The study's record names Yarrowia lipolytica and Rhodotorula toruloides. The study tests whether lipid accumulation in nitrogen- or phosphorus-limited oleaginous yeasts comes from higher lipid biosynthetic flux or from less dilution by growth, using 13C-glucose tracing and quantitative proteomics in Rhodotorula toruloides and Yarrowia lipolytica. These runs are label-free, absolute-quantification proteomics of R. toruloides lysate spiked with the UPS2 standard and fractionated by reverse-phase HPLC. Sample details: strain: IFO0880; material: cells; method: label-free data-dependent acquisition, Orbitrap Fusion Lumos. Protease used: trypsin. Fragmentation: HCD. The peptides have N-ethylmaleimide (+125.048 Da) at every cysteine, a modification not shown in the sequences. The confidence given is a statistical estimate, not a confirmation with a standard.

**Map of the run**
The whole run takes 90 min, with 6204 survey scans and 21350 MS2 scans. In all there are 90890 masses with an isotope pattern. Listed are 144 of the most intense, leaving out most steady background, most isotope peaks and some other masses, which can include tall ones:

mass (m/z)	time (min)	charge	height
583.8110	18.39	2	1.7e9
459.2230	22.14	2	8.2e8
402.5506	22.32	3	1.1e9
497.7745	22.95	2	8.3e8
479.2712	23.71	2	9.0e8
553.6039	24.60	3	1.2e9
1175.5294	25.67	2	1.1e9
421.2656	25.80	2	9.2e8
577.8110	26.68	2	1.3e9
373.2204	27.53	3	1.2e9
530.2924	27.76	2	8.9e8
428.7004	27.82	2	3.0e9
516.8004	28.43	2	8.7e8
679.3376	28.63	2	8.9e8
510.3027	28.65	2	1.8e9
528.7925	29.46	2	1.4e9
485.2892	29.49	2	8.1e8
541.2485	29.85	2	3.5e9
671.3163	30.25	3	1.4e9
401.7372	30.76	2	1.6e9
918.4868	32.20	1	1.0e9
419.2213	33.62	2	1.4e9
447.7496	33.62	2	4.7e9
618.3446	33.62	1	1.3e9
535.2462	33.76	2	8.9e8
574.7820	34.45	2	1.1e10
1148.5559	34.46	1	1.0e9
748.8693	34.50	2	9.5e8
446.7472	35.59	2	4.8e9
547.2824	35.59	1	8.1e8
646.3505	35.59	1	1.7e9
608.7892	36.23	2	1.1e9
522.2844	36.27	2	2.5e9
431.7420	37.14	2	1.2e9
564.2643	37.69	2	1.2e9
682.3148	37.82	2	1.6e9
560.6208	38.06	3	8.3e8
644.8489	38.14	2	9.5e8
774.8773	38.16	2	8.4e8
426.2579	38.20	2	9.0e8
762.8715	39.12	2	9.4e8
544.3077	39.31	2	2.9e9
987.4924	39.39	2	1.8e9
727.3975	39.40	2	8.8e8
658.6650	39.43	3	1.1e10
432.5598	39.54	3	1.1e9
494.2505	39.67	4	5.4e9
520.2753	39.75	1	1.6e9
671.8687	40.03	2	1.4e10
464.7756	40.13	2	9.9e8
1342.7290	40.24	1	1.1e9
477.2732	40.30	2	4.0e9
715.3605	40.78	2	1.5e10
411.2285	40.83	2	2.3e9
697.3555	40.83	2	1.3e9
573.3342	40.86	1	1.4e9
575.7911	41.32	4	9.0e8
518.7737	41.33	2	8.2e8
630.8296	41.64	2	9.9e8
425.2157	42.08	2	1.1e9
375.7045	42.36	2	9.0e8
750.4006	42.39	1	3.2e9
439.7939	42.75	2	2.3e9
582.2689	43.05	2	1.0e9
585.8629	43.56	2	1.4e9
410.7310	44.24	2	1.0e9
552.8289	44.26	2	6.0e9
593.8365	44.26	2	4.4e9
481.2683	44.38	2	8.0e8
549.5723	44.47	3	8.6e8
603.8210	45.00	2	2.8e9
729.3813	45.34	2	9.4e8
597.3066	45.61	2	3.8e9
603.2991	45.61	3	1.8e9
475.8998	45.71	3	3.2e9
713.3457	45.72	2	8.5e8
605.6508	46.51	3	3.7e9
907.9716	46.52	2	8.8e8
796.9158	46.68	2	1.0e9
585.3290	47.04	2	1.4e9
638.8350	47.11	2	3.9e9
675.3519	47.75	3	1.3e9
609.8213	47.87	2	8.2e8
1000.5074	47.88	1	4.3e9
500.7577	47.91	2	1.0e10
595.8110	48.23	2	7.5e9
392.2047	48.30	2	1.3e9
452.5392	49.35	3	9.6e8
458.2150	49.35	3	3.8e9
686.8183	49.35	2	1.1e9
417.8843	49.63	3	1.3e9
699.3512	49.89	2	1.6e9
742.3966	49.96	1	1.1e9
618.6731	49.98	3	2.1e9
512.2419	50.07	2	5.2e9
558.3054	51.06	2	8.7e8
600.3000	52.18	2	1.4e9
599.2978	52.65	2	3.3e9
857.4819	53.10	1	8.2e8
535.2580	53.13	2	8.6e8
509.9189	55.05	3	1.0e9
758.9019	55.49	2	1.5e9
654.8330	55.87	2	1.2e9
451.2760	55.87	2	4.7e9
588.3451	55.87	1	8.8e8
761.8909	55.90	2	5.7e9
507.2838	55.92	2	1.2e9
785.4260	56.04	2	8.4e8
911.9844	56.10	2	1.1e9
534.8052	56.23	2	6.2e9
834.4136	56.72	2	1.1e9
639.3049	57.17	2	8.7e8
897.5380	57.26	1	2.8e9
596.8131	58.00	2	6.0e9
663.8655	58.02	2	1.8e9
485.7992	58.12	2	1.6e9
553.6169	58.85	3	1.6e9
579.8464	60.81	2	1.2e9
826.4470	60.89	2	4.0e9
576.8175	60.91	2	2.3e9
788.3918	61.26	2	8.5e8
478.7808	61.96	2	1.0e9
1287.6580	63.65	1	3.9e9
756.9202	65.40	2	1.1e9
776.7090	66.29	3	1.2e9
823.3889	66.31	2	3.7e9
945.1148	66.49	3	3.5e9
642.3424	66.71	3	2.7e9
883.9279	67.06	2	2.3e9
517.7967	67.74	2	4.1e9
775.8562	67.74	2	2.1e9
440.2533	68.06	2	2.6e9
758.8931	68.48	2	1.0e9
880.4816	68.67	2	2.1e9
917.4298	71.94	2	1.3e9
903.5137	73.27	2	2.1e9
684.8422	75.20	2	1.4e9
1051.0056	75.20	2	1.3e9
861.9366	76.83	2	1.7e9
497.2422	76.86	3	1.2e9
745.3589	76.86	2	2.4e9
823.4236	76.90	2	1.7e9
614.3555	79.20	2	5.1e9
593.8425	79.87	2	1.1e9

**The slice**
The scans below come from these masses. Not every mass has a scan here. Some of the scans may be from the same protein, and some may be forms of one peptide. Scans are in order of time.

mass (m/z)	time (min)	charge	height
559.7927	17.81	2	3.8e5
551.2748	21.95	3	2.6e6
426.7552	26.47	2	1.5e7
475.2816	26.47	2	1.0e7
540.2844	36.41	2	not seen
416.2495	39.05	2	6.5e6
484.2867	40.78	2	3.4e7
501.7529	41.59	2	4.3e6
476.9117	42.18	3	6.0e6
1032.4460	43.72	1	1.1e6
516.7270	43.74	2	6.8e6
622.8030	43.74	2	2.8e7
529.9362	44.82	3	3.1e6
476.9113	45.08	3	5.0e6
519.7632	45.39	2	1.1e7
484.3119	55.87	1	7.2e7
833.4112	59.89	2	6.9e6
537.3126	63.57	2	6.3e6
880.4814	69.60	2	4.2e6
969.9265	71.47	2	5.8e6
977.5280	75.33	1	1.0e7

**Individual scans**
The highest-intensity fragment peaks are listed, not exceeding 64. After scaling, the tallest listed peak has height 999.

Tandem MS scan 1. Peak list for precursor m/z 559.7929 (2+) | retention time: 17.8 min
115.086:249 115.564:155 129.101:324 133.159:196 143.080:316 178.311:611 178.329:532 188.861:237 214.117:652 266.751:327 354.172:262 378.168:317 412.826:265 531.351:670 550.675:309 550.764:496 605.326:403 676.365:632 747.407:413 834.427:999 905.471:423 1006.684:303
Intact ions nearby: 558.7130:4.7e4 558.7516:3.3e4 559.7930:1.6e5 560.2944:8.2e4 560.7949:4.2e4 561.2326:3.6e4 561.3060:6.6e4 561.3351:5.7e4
Putative peptide: AAAASAASAAAASK
Confidence in the match: very likely, 90%
Source protein: Arf-GAP domain-containing protein (AAT19DRAFT_9902, A0A2T0A198)
Fragment assignments: 834.427 y10; 214.117 b3; 676.365 y8; 905.471 y11; 747.407 y9; 605.326 y7; 129.101 y1-H2O; 143.080 b2; 354.172 b5-H2O; 115.086 a2

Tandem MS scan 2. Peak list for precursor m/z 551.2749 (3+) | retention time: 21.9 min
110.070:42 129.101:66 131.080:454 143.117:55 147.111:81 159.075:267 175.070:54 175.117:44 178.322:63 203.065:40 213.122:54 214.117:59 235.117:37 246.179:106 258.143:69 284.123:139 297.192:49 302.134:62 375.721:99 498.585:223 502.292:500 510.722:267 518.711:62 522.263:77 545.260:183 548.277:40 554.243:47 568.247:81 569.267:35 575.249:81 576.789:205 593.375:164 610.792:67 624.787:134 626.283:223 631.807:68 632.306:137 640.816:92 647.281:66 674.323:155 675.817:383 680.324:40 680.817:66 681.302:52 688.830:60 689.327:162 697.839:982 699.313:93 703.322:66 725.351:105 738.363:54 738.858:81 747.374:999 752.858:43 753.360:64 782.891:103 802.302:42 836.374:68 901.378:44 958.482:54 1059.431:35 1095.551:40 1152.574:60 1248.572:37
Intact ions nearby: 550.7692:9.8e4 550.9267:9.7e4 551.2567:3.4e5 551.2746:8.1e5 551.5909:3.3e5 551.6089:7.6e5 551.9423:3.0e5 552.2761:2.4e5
Putative peptide: SAVNQGHCHPHIVK
Confidence in the match: near certain, 99%
Source protein: ornithine aminotransferase (FGENESH: predicted gene_6.511, A0A0K3CFI5)
Fragment assignments: 747.374 y12++; 697.839 y11++; 131.080 a2; 159.075 b2; 498.585 y12+++; 576.789 y9++; 593.375 y5; 689.327 y11-NH3++; 632.306 y10-NH3++; 246.179 y2; 782.891 y13++; 640.816 y10++; 738.858 y12-NH3++; 147.111 y1; 522.263 y13+++; 258.143 b3; 129.101 y1-H2O; 647.281 b11++; 753.360 b13++; 1152.574 y9; 214.117 int. VN; 958.482 y7; 297.192 y5++; 110.070 imm H; 548.277 y8++; 1095.551 y8; 235.117 int. HP; 1059.431 b9

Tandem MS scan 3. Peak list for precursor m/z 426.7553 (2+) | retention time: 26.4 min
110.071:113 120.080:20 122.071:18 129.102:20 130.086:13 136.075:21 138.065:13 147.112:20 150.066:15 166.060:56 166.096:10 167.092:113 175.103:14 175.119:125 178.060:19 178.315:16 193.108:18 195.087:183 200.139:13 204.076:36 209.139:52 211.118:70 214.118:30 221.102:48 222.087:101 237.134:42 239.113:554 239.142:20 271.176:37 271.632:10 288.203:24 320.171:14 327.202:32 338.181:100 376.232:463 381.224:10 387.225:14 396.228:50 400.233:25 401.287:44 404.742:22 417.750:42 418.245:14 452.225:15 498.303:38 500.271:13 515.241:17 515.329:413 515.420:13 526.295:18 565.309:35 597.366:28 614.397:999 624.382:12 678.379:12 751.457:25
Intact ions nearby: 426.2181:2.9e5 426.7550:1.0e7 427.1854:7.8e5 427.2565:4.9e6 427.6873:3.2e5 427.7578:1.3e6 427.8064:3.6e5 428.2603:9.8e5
Putative peptide: THVNIIR
Confidence in the match: near certain, 99%
Source protein: ornithine aminotransferase (FGENESH: predicted gene_6.511, A0A0K3CFI5)
Fragment assignments: 614.397 y5; 239.113 b2; 376.232 y6++; 515.329 y4; 175.119 y1; 110.071 imm H; 338.181 b3; 211.118 a2; 209.139 int. HV-CO; 221.102 b2-H2O; 401.287 y3; 417.750 p-H2O++; 237.134 int. HV; 498.303 y4-NH3; 271.176 y2-NH3; 565.309 b5; 327.202 int. VNI; 214.118 int. VN; 597.366 y5-NH3; 751.457 y6; 288.203 y2; 452.225 b4; 320.171 b3-H2O; 418.245 p-NH3++

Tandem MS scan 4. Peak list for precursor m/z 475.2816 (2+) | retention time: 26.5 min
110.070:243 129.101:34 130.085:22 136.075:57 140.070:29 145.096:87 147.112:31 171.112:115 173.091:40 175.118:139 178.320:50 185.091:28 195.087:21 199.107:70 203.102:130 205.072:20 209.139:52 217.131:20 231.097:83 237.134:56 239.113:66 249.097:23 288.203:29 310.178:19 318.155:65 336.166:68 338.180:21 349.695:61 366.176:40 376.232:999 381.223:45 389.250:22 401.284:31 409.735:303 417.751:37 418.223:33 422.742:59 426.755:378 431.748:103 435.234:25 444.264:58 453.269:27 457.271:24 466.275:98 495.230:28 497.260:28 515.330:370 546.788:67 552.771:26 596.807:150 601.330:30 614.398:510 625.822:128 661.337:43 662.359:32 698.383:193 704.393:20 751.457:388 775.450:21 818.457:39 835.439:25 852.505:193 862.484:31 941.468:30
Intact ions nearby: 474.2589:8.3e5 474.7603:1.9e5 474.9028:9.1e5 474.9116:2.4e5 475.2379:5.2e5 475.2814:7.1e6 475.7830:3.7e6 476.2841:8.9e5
Relative to scan 3, the neutral mass is about 97.05 Da heavier. The two peak together, so the shorter may have broken off the longer in the ion source. Recurring here: that scan's y1, y2, y3, y4, y5, y6 and y6++. Moved by the same mass: that scan's b2 to 336.166 (b3 here), b3 to 435.234 (b4 here), b5 to 662.359 (b6 here).
Putative peptide: PTHVNIIR
Confidence in the match: near certain, 99%
Source protein: ornithine aminotransferase (FGENESH: predicted gene_6.511, A0A0K3CFI5)
Fragment assignments: 376.232 y6++; 614.398 y5; 751.457 y6; 426.755 y7++; 515.330 y4; 110.070 imm H; 852.505 y7; 175.118 y1; 171.112 a2; 466.275 p-H2O++; 199.107 b2; 336.166 b3; 239.113 int. TH; 318.155 b3-H2O; 237.134 int. HV; 209.139 int. HV-CO; 417.751 y7-H2O++; 662.359 b6; 401.284 y3; 288.203 y2; 435.234 b4; 338.180 int. THV; 775.450 b7

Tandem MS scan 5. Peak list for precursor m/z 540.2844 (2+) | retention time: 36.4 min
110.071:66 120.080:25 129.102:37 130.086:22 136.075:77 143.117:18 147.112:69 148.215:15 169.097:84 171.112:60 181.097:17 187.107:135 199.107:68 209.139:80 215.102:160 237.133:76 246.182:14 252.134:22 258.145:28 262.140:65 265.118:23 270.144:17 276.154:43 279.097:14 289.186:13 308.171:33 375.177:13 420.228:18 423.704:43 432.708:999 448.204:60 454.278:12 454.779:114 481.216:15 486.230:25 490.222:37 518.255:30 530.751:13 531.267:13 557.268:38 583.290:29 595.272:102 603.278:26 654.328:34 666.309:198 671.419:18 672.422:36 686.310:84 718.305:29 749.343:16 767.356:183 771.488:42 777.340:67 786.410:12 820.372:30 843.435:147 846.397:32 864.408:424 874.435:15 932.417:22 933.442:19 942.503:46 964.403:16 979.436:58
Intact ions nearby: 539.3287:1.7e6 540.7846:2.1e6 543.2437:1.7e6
Putative peptide: HVGPEGGWIK
Confidence in the match: likely, 80%
Source protein: ornithine aminotransferase (FGENESH: predicted gene_6.511, A0A0K3CFI5), if the peptide is right
Fragment assignments: 843.435 y8; 209.139 a2; 237.133 b2; 147.112 y1; 110.071 imm H; 942.503 y9; 129.102 y1-H2O; 820.372 b8; 130.086 y1-NH3; 933.442 b9; 786.410 y7

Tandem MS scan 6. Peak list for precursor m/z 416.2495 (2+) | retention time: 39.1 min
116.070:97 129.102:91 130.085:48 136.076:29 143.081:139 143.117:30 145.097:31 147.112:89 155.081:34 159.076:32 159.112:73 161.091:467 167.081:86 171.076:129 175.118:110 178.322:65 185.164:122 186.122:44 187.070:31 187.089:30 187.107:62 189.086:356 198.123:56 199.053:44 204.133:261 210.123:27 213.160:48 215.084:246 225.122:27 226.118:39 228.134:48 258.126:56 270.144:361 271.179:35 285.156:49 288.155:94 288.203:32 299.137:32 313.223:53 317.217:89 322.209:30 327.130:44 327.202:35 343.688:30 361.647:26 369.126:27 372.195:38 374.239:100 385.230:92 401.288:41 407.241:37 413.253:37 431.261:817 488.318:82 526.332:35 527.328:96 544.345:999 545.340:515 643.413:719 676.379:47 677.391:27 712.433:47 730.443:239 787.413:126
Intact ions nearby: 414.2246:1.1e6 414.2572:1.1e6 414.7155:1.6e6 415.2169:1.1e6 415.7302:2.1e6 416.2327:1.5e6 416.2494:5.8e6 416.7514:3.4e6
Putative peptide: TSVIGGLGK
Confidence in the match: near certain, 99%
Source protein: BY PROTMAP: gi|647395809|emb|CDR37525.1| RHTO0S02e15984g1_1 [Rhodosporidium toruloides] (FGENESH: predicted gene_5.3, A0A0K3CDD7)
Fragment assignments: 544.345 y6; 431.261 y5; 643.413 y7; 161.091 a2; 270.144 b3-H2O; 189.086 b2; 204.133 y2; 730.443 y8; 171.076 b2-H2O; 185.164 int. VI-CO; 374.239 y4; 288.155 b3; 129.102 y1-H2O; 317.217 y3; 147.112 y1; 187.107 y2-NH3; 285.156 int. GGLG; 228.134 int. IGG; 130.085 y1-NH3; 213.160 int. VI; 712.433 y8-H2O; 186.122 y2-H2O; 407.241 p-H2O++; 327.202 int. VIGG; 322.209 y7++

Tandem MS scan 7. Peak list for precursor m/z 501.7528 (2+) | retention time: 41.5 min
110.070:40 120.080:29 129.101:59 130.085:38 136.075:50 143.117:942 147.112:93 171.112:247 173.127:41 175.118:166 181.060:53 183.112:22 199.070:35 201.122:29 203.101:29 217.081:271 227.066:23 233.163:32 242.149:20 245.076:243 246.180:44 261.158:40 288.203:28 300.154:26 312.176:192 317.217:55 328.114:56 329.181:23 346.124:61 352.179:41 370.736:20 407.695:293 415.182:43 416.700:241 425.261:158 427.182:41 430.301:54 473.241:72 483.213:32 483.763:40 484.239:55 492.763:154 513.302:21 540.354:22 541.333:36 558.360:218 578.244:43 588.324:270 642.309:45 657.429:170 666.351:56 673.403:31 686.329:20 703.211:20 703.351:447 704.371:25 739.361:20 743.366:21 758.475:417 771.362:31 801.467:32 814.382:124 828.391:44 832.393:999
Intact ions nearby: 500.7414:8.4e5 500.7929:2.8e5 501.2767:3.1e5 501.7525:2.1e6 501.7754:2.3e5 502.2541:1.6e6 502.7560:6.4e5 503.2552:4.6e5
Putative peptide: GIEDYIHR
Confidence in the match: near certain, 99%
Source protein: RNA helicase (AAT19DRAFT_10822, A0A2S9ZY25)
Fragment assignments: 832.393 y6; 143.117 a2; 703.351 y5; 407.695 y6-H2O++; 217.081 int. ED-CO; 588.324 y4; 171.112 b2; 245.076 int. ED; 416.700 y6++; 312.176 y2; 175.118 y1; 425.261 y3; 814.382 y6-H2O; 473.241 y7++; 136.075 imm Y; 828.391 b7; 415.182 b4; 578.244 b5; 352.179 y5++; 110.070 imm H; 300.154 b3; 227.066 int. ED-H2O; 686.329 y5-NH3

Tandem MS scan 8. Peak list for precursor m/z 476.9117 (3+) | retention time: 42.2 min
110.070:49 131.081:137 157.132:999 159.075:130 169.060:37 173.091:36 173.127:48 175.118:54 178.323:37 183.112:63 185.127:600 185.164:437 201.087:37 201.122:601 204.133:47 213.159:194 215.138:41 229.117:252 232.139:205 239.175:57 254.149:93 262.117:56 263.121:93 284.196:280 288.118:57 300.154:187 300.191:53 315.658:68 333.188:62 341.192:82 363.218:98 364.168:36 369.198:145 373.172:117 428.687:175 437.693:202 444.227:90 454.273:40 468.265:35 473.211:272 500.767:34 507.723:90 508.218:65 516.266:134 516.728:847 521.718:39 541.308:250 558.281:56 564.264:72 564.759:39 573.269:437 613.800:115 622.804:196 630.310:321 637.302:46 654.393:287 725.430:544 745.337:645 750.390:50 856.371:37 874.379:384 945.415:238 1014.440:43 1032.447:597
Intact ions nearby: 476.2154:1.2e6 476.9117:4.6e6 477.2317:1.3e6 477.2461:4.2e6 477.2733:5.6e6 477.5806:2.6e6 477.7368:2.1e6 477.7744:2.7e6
Putative peptide: AIVLSAEDNFHGR
Confidence in the match: near certain, 99%
Source protein: ornithine aminotransferase (FGENESH: predicted gene_6.511, A0A0K3CFI5)
Fragment assignments: 157.132 a2; 516.728 y9++; 745.337 y6; 201.122 int. LS; 185.127 b2; 1032.447 y9; 573.269 y10++; 185.164 int. IV-CO; 874.379 y7; 630.310 y5; 284.196 b3; 473.211 y8++; 945.415 y8; 232.139 y2; 437.693 y7++; 622.804 y11++; 213.159 int. IV; 428.687 y7-H2O++; 369.198 y3; 131.081 int. SA-CO; 516.266 y4; 159.075 int. SA; 373.172 y6++; 613.800 y11-H2O++; 507.723 y9-H2O++; 564.264 y10-H2O++; 315.658 y5++; 508.218 y9-NH3++; 183.112 int. LS-H2O; 288.118 int. SAE; 262.117 int. NF; 175.118 y1; 300.191 int. VLS; 110.070 imm H; 173.127 int. LS-CO; 1014.440 y9-H2O; 564.759 y10-NH3++; 856.371 y7-H2O; 201.087 int. AE; 364.168 y6-H2O++; 173.091 int. AE-CO
Another precursor seems to contribute: DLALSIHGK [z=2] - 204.133 y2; 229.117 b2; 300.154 b3; 341.192 y3; 454.273 y4; 541.308 y5; 654.393 y6; 725.430 y7

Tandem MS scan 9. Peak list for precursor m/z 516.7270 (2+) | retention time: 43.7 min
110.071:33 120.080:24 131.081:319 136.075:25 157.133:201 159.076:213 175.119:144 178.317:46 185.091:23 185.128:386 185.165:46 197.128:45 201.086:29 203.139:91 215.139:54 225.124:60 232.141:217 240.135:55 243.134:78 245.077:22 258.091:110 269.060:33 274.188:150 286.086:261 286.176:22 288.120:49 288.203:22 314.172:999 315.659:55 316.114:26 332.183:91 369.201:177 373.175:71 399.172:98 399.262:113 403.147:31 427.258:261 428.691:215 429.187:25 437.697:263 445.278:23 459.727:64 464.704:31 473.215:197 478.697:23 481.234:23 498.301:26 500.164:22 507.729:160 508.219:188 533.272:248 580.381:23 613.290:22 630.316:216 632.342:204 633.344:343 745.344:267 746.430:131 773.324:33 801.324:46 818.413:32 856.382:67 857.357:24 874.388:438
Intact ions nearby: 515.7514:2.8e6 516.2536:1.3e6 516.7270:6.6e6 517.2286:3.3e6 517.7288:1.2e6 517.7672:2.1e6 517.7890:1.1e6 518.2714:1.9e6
Relative to scan 8, this peptide measures about 396.27 Da lighter. Recurring here: scan 8's y3, y5, y5++, y6, y6++, y7, y7++ and y8++.
Putative peptide: SAEDNFHGR
Confidence in the match: near certain, 99%
Source protein: ornithine aminotransferase (FGENESH: predicted gene_6.511, A0A0K3CFI5)
Fragment assignments: 874.388 y7; 131.081 a2; 745.344 y6; 437.697 y7++; 232.141 y2; 630.316 y5; 428.691 y7-H2O++; 159.076 b2; 473.215 y8++; 508.219 p-NH3++; 369.201 y3; 507.729 p-H2O++; 175.119 y1; 373.175 y6++; 856.382 y7-H2O; 315.659 y5++; 288.120 b3; 801.324 b7; 773.324 a7; 110.071 imm H; 403.147 b4; 464.704 y8-NH3++; 201.086 int. AE; 316.114 int. AED; 429.187 y7-NH3++; 857.357 y7-NH3; 120.080 imm F; 245.077 int. ED; 613.290 y5-NH3; 500.164 b5-NH3

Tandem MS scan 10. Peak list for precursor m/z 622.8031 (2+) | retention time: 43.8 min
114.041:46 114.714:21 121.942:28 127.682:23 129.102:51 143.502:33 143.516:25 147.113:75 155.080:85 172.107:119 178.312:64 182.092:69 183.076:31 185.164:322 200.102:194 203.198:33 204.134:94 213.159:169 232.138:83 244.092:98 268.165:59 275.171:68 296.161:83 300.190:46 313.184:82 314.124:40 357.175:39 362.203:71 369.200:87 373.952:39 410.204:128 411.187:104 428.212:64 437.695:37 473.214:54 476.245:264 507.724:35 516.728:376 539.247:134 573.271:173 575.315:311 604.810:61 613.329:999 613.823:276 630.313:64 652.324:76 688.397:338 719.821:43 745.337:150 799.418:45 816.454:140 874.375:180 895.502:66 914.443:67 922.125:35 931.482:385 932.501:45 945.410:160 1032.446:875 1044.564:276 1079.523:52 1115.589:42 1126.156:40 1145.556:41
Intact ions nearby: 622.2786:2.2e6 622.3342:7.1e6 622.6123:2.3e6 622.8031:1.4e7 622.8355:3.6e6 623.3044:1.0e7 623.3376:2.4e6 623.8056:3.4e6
Relative to scan 8, the neutral mass is about 184.12 Da lighter. Shared peaks include that scan's y6, y7, y7++, y8, y8++, y9, y9++ and y10++.
Putative peptide: VLSAEDNFHGR
Confidence in the match: near certain, 99%
Source protein: ornithine aminotransferase (FGENESH: predicted gene_6.511, A0A0K3CFI5)
Fragment assignments: 1032.446 y9; 516.728 y9++; 185.164 a2; 874.375 y7; 573.271 y10++; 213.159 b2; 945.410 y8; 745.337 y6; 369.200 y3; 232.138 y2; 630.313 y5; 473.214 y8++; 300.190 b3; 1145.556 y10; 437.695 y7++; 507.724 y9-H2O++

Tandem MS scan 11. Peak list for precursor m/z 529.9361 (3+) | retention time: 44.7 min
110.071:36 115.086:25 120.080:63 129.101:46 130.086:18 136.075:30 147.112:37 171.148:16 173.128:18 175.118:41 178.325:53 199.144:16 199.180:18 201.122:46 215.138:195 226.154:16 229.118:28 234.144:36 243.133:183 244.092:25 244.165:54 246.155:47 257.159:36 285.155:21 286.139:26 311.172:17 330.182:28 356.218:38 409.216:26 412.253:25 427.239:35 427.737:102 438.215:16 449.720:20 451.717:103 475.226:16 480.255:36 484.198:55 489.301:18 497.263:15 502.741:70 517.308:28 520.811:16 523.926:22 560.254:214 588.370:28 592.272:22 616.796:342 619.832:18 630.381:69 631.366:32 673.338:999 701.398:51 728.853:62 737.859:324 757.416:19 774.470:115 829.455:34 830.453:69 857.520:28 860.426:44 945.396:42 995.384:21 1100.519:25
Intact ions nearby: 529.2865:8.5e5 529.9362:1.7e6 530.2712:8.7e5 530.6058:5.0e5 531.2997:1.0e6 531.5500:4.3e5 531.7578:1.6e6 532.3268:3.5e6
Putative peptide: LELLDETDRQEAR
Confidence in the match: near certain, 99%
Source protein: BY PROTMAP: gi|647395809|emb|CDR37525.1| RHTO0S02e15984g1_1 [Rhodosporidium toruloides] (FGENESH: predicted gene_5.3, A0A0K3CDD7)
Fragment assignments: 673.338 y11++; 616.796 y10++; 737.859 y12++; 560.254 y9++; 215.138 a2; 243.133 b2; 502.741 y8++; 728.853 y12-H2O++; 246.155 y2; 175.118 y1; 356.218 b3; 330.182 y5++; 438.215 y7++
Another precursor seems to contribute: LDGAAAFPAPK [z=2] - 147.112 y1; 229.118 b2; 244.165 y2; 286.139 b3; 412.253 y4; 701.398 y7; 829.455 y9

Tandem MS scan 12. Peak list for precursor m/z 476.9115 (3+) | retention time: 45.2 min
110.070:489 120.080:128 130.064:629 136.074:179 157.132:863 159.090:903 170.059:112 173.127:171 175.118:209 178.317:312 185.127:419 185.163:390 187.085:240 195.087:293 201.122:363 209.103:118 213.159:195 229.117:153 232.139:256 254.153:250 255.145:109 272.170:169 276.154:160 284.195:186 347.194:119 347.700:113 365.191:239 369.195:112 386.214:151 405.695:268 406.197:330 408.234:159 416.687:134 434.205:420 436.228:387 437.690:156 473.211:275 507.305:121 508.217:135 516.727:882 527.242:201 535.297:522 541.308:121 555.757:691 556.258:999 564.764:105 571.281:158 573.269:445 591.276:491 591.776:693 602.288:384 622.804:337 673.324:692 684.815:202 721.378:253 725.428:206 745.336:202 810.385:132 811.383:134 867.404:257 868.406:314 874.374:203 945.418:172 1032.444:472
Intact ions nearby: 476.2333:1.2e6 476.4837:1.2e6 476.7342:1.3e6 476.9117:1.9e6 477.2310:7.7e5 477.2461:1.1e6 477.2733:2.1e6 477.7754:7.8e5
Same precursor as scan 8, but 3 min later. Shared peaks include scan 8's y7, y7++, y8, y8++, y9, y9++, y10++ and y11++.
Putative peptide: AIVLSAEDNFHGR
Confidence in the match: near certain, 99%
Source protein: ornithine aminotransferase (FGENESH: predicted gene_6.511, A0A0K3CFI5)
Fragment assignments: 516.727 y9++; 157.132 a2; 110.070 imm H; 1032.444 y9; 573.269 y10++; 185.127 b2; 622.804 y11++; 473.211 y8++; 232.139 y2; 175.118 y1; 874.374 y7; 745.336 y6; 284.195 b3; 945.418 y8; 437.690 y7++; 508.217 y9-NH3++; 120.080 imm F; 369.195 y3; 564.764 y10-NH3++
Another precursor seems to contribute: AGVHAVWAGWGHASENPR [z=4] - 272.170 y2; 365.191 b4; 386.214 y3; 436.228 b5; 535.297 b6; 602.288 y5; 673.324 y6; 721.378 b7; 810.385 y7; 867.404 y8

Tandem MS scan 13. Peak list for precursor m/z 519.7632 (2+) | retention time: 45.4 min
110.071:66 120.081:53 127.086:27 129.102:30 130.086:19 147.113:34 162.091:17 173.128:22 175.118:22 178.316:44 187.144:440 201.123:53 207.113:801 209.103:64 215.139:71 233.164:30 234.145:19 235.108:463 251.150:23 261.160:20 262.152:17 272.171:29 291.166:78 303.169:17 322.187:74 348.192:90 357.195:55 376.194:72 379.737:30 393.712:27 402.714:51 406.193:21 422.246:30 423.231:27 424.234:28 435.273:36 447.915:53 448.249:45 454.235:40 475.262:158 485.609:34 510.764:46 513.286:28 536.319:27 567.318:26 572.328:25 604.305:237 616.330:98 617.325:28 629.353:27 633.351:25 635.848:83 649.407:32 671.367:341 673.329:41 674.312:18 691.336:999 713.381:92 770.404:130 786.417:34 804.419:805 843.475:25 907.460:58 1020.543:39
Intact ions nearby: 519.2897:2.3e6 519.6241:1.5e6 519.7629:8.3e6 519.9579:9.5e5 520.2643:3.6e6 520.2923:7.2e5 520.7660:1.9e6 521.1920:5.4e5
Putative peptide: SFLSEVNSR
Confidence in the match: near certain, 99%
Source protein: BY PROTMAP: gi|647395809|emb|CDR37525.1| RHTO0S02e15984g1_1 [Rhodosporidium toruloides] (FGENESH: predicted gene_5.3, A0A0K3CDD7)
Fragment assignments: 691.336 y6; 804.419 y7; 207.113 a2; 235.108 b2; 604.305 y5; 475.262 y4; 348.192 b3; 376.194 y3; 120.081 imm F; 201.123 int. LS; 402.714 y7++; 510.764 p-H2O++; 673.329 y6-H2O; 786.417 y7-H2O; 233.164 int. FL-CO; 393.712 y7-H2O++; 173.128 int. LS-CO; 175.118 y1; 261.160 int. FL; 674.312 y6-NH3; 262.152 y2

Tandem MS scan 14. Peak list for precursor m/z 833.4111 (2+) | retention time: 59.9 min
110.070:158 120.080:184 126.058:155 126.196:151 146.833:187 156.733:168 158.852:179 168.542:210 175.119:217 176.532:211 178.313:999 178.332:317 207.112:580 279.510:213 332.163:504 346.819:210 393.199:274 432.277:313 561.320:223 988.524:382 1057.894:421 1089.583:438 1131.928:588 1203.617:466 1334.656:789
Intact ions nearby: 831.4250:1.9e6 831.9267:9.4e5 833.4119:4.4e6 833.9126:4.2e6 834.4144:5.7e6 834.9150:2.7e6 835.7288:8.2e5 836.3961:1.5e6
Putative peptide: ALM[Oxidation]MNTGAEAVETAIK
Confidence in the match: very likely, 90%
Source protein: ornithine aminotransferase (FGENESH: predicted gene_6.511, A0A0K3CFI5)
Fragment assignments: 1334.656 y13; 332.163 b3; 1203.617 y12; 1089.583 y11; 988.524 y10; 432.277 y4; 561.320 y5

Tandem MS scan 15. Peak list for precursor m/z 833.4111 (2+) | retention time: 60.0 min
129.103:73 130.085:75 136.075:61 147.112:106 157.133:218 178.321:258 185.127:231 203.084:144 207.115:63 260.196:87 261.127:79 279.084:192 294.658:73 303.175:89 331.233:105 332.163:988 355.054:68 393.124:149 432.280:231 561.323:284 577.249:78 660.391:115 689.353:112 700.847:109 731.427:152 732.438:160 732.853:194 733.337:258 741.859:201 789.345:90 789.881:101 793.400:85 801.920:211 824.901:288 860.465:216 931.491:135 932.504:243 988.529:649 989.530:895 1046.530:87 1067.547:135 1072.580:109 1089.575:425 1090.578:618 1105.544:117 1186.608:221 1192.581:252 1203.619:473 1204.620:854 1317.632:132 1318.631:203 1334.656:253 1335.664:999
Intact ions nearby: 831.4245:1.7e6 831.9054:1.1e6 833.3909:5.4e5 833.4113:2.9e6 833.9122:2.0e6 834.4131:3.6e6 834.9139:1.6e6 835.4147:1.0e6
Same precursor as scan 14 and at about the same time. Shared peaks include that scan's b3, y4, y5, y10, y11, y12 and y13.
Putative peptide: ALM[Oxidation]MNTGAEAVETAIK
Confidence in the match: near certain, 99%
Source protein: ornithine aminotransferase (FGENESH: predicted gene_6.511, A0A0K3CFI5)
Fragment assignments: 332.163 b3; 988.529 y10; 1203.619 y12; 1089.575 y11; 824.901 p-NH3++; 561.323 y5; 1334.656 y13; 185.127 b2; 432.280 y4; 157.133 a2; 860.465 y8; 1318.631 y13-NH3 isotope; 279.084 int. M[Oxidation]M; 731.427 y7; 393.124 int. M[Oxidation]MN; 1317.632 y13-NH3; 660.391 y6; 147.112 y1; 331.233 y3; 260.196 y2; 261.127 int. LM[Oxidation]; 577.249 b5; 130.085 y1-NH3; 129.103 y1-H2O

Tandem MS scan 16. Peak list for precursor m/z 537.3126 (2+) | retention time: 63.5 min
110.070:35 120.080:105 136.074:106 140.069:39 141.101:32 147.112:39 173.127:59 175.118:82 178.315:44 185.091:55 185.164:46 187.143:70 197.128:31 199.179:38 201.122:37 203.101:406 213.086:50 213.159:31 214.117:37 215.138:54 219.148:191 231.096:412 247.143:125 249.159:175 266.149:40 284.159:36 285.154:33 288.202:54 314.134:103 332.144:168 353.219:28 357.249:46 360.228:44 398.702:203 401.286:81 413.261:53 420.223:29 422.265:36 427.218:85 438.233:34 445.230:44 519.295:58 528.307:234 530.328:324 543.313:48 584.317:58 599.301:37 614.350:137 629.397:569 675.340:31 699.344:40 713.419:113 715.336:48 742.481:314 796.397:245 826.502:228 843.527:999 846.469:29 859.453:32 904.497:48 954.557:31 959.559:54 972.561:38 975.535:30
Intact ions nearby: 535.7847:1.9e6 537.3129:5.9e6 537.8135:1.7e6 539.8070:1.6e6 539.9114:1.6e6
Putative peptide: TETLVEIIR
Confidence in the match: near certain, 99%
Source protein: DNA helicase (AAT19DRAFT_9904, A0A2T0A1A7)
Fragment assignments: 843.527 y7; 629.397 y5; 231.096 b2; 203.101 a2; 530.328 y4; 742.481 y6; 528.307 p-H2O++; 826.502 y7-NH3; 332.144 b3; 314.134 b3-H2O; 427.218 b4-H2O; 175.118 y1; 401.286 y3; 187.143 int. TL-CO; 215.138 int. TL; 288.202 y2; 413.261 y7-H2O++; 213.086 b2-H2O; 185.164 int. LV-CO; 445.230 b4; 972.561 y8; 422.265 y7++; 213.159 int. LV; 954.557 y8-H2O; 197.128 int. TL-H2O
Another precursor seems to contribute: FVLVAGEPLK [z=2] - 147.112 y1; 247.143 b2; 357.249 y3; 360.228 b3; 543.313 y5; 614.350 y6; 713.419 y7

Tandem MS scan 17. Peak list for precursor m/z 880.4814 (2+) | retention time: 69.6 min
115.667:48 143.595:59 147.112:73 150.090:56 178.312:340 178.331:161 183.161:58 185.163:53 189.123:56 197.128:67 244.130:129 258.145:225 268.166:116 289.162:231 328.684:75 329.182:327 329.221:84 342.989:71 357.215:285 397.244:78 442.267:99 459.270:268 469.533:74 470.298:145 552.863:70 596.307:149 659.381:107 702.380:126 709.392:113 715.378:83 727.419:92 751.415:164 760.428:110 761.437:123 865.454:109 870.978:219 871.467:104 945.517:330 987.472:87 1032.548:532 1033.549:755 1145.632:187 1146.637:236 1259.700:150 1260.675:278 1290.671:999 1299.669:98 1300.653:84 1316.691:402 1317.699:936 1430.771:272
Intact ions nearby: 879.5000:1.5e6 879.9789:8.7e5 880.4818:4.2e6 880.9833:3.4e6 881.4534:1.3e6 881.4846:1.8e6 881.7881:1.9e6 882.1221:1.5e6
Putative peptide: SGLALGNLSGQTSIGLGGR at M+2
Confidence in the match: near certain, 99%
Source protein: DNA helicase (AAT19DRAFT_9904, A0A2T0A1A7)
Fragment assignments: 1317.699 y14 isotope; 1033.549 y11 isotope; 1032.548 y11; 1316.691 y14; 945.517 y10; 329.182 b4; 459.270 y5; 1146.637 y12 isotope; 289.162 y3; 258.145 b3; 870.978 p-NH3++; 1145.632 y12; 596.307 b7-NH3; 761.437 y8 isotope; 709.392 b8-NH3; 760.428 y8; 659.381 y7; 871.467 y9-NH3; 442.267 b5; 1299.669 b14

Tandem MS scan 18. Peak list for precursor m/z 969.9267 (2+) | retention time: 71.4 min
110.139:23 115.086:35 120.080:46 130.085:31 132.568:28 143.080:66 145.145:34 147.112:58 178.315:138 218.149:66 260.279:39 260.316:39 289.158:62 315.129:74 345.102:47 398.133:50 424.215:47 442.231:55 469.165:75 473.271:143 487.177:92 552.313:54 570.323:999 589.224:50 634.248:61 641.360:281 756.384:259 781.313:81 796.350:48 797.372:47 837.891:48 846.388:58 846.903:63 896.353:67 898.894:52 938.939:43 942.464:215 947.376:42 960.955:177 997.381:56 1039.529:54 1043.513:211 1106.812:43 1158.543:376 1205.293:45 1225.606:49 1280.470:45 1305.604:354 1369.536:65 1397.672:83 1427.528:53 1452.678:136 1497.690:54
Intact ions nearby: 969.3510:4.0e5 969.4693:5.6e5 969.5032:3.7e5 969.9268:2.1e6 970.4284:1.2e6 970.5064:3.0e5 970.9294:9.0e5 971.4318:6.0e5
Putative peptide: AAGDGDFFDTWDAPPSAAK
Confidence in the match: near certain, 99%
Source protein: Arf-GAP domain-containing protein (AAT19DRAFT_9902, A0A2T0A198)
Fragment assignments: 570.323 y6; 1158.543 y11; 1305.604 y12; 641.360 y7; 756.384 y8; 942.464 y9; 1043.513 y10; 473.271 y5; 1452.678 y13; 487.177 b6; 781.313 b8; 469.165 b6-H2O; 315.129 b4; 218.149 y2; 143.080 b2; 1369.536 b13; 634.248 b7; 147.112 y1; 997.381 b10; 552.313 y6-H2O; 898.894 y17++; 424.215 int. PPSAA; 345.102 int. GDGD; 120.080 imm F; 1280.470 b12-H2O; 115.086 a2; 130.085 y1-NH3

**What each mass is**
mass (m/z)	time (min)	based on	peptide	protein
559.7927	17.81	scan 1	AAAASAASAAAASK	Arf-GAP domain-containing protein (A0A2T0A198)
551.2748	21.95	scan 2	SAVNQGHCHPHIVK	ornithine aminotransferase (A0A0K3CFI5)
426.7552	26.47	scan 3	THVNIIR	ornithine aminotransferase (A0A0K3CFI5)
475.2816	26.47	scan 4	PTHVNIIR	ornithine aminotransferase (A0A0K3CFI5)
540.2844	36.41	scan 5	HVGPEGGWIK (uncertain)	ornithine aminotransferase (A0A0K3CFI5), if the peptide is right
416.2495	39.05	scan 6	TSVIGGLGK	BY PROTMAP: gi|647395809|emb|CDR37525.1| RHTO0S02e15984g1_1 [Rhodosporidium toruloides] (A0A0K3CDD7)
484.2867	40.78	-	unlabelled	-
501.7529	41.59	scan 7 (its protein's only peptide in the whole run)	GIEDYIHR	RNA helicase (A0A2S9ZY25) (rests on one peptide)
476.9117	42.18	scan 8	AIVLSAEDNFHGR	ornithine aminotransferase (A0A0K3CFI5)
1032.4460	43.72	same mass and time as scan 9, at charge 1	SAEDNFHGR	ornithine aminotransferase (A0A0K3CFI5)
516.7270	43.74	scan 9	SAEDNFHGR	ornithine aminotransferase (A0A0K3CFI5)
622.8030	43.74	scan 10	VLSAEDNFHGR	ornithine aminotransferase (A0A0K3CFI5)
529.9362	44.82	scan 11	LELLDETDRQEAR	BY PROTMAP: gi|647395809|emb|CDR37525.1| RHTO0S02e15984g1_1 [Rhodosporidium toruloides] (A0A0K3CDD7)
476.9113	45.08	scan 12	AIVLSAEDNFHGR	ornithine aminotransferase (A0A0K3CFI5)
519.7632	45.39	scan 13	SFLSEVNSR	BY PROTMAP: gi|647395809|emb|CDR37525.1| RHTO0S02e15984g1_1 [Rhodosporidium toruloides] (A0A0K3CDD7)
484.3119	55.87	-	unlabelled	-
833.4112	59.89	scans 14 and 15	ALM[Oxidation]MNTGAEAVETAIK	ornithine aminotransferase (A0A0K3CFI5)
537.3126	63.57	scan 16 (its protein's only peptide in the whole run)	TETLVEIIR	DNA helicase (A0A2T0A1A7) (rests on one peptide)
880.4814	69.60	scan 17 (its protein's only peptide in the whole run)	SGLALGNLSGQTSIGLGGR at M+2	DNA helicase (A0A2T0A1A7) (rests on one peptide)
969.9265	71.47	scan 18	AAGDGDFFDTWDAPPSAAK	Arf-GAP domain-containing protein (A0A2T0A198)
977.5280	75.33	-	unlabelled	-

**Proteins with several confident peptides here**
- Scans 1 and 18: 2 peptides of Arf-GAP domain-containing protein (AAT19DRAFT_9902, A0A2T0A198). These scans cover residues 151-169 and 307-320 of its 510 residues.
- Scans 2, 3, 4, 8, 9, 10, 12, 14 and 15: 7 peptides of ornithine aminotransferase (FGENESH: predicted gene_6.511, A0A0K3CFI5). These scans cover residues 87-100, 137-152, 169-181 and 429-436 of its 485 residues. Scan 5 may belong here too.
- Scans 6, 11 and 13: 3 peptides of BY PROTMAP: gi|647395809|emb|CDR37525.1| RHTO0S02e15984g1_1 [Rhodosporidium toruloides] (FGENESH: predicted gene_5.3, A0A0K3CDD7). These scans cover residues 99-107, 163-175 and 462-470 of its 1122 residues.
- Scans 16 and 17: 2 peptides of DNA helicase (AAT19DRAFT_9904, A0A2T0A1A7). These scans cover residues 43-61 and 242-250 of its 739 residues.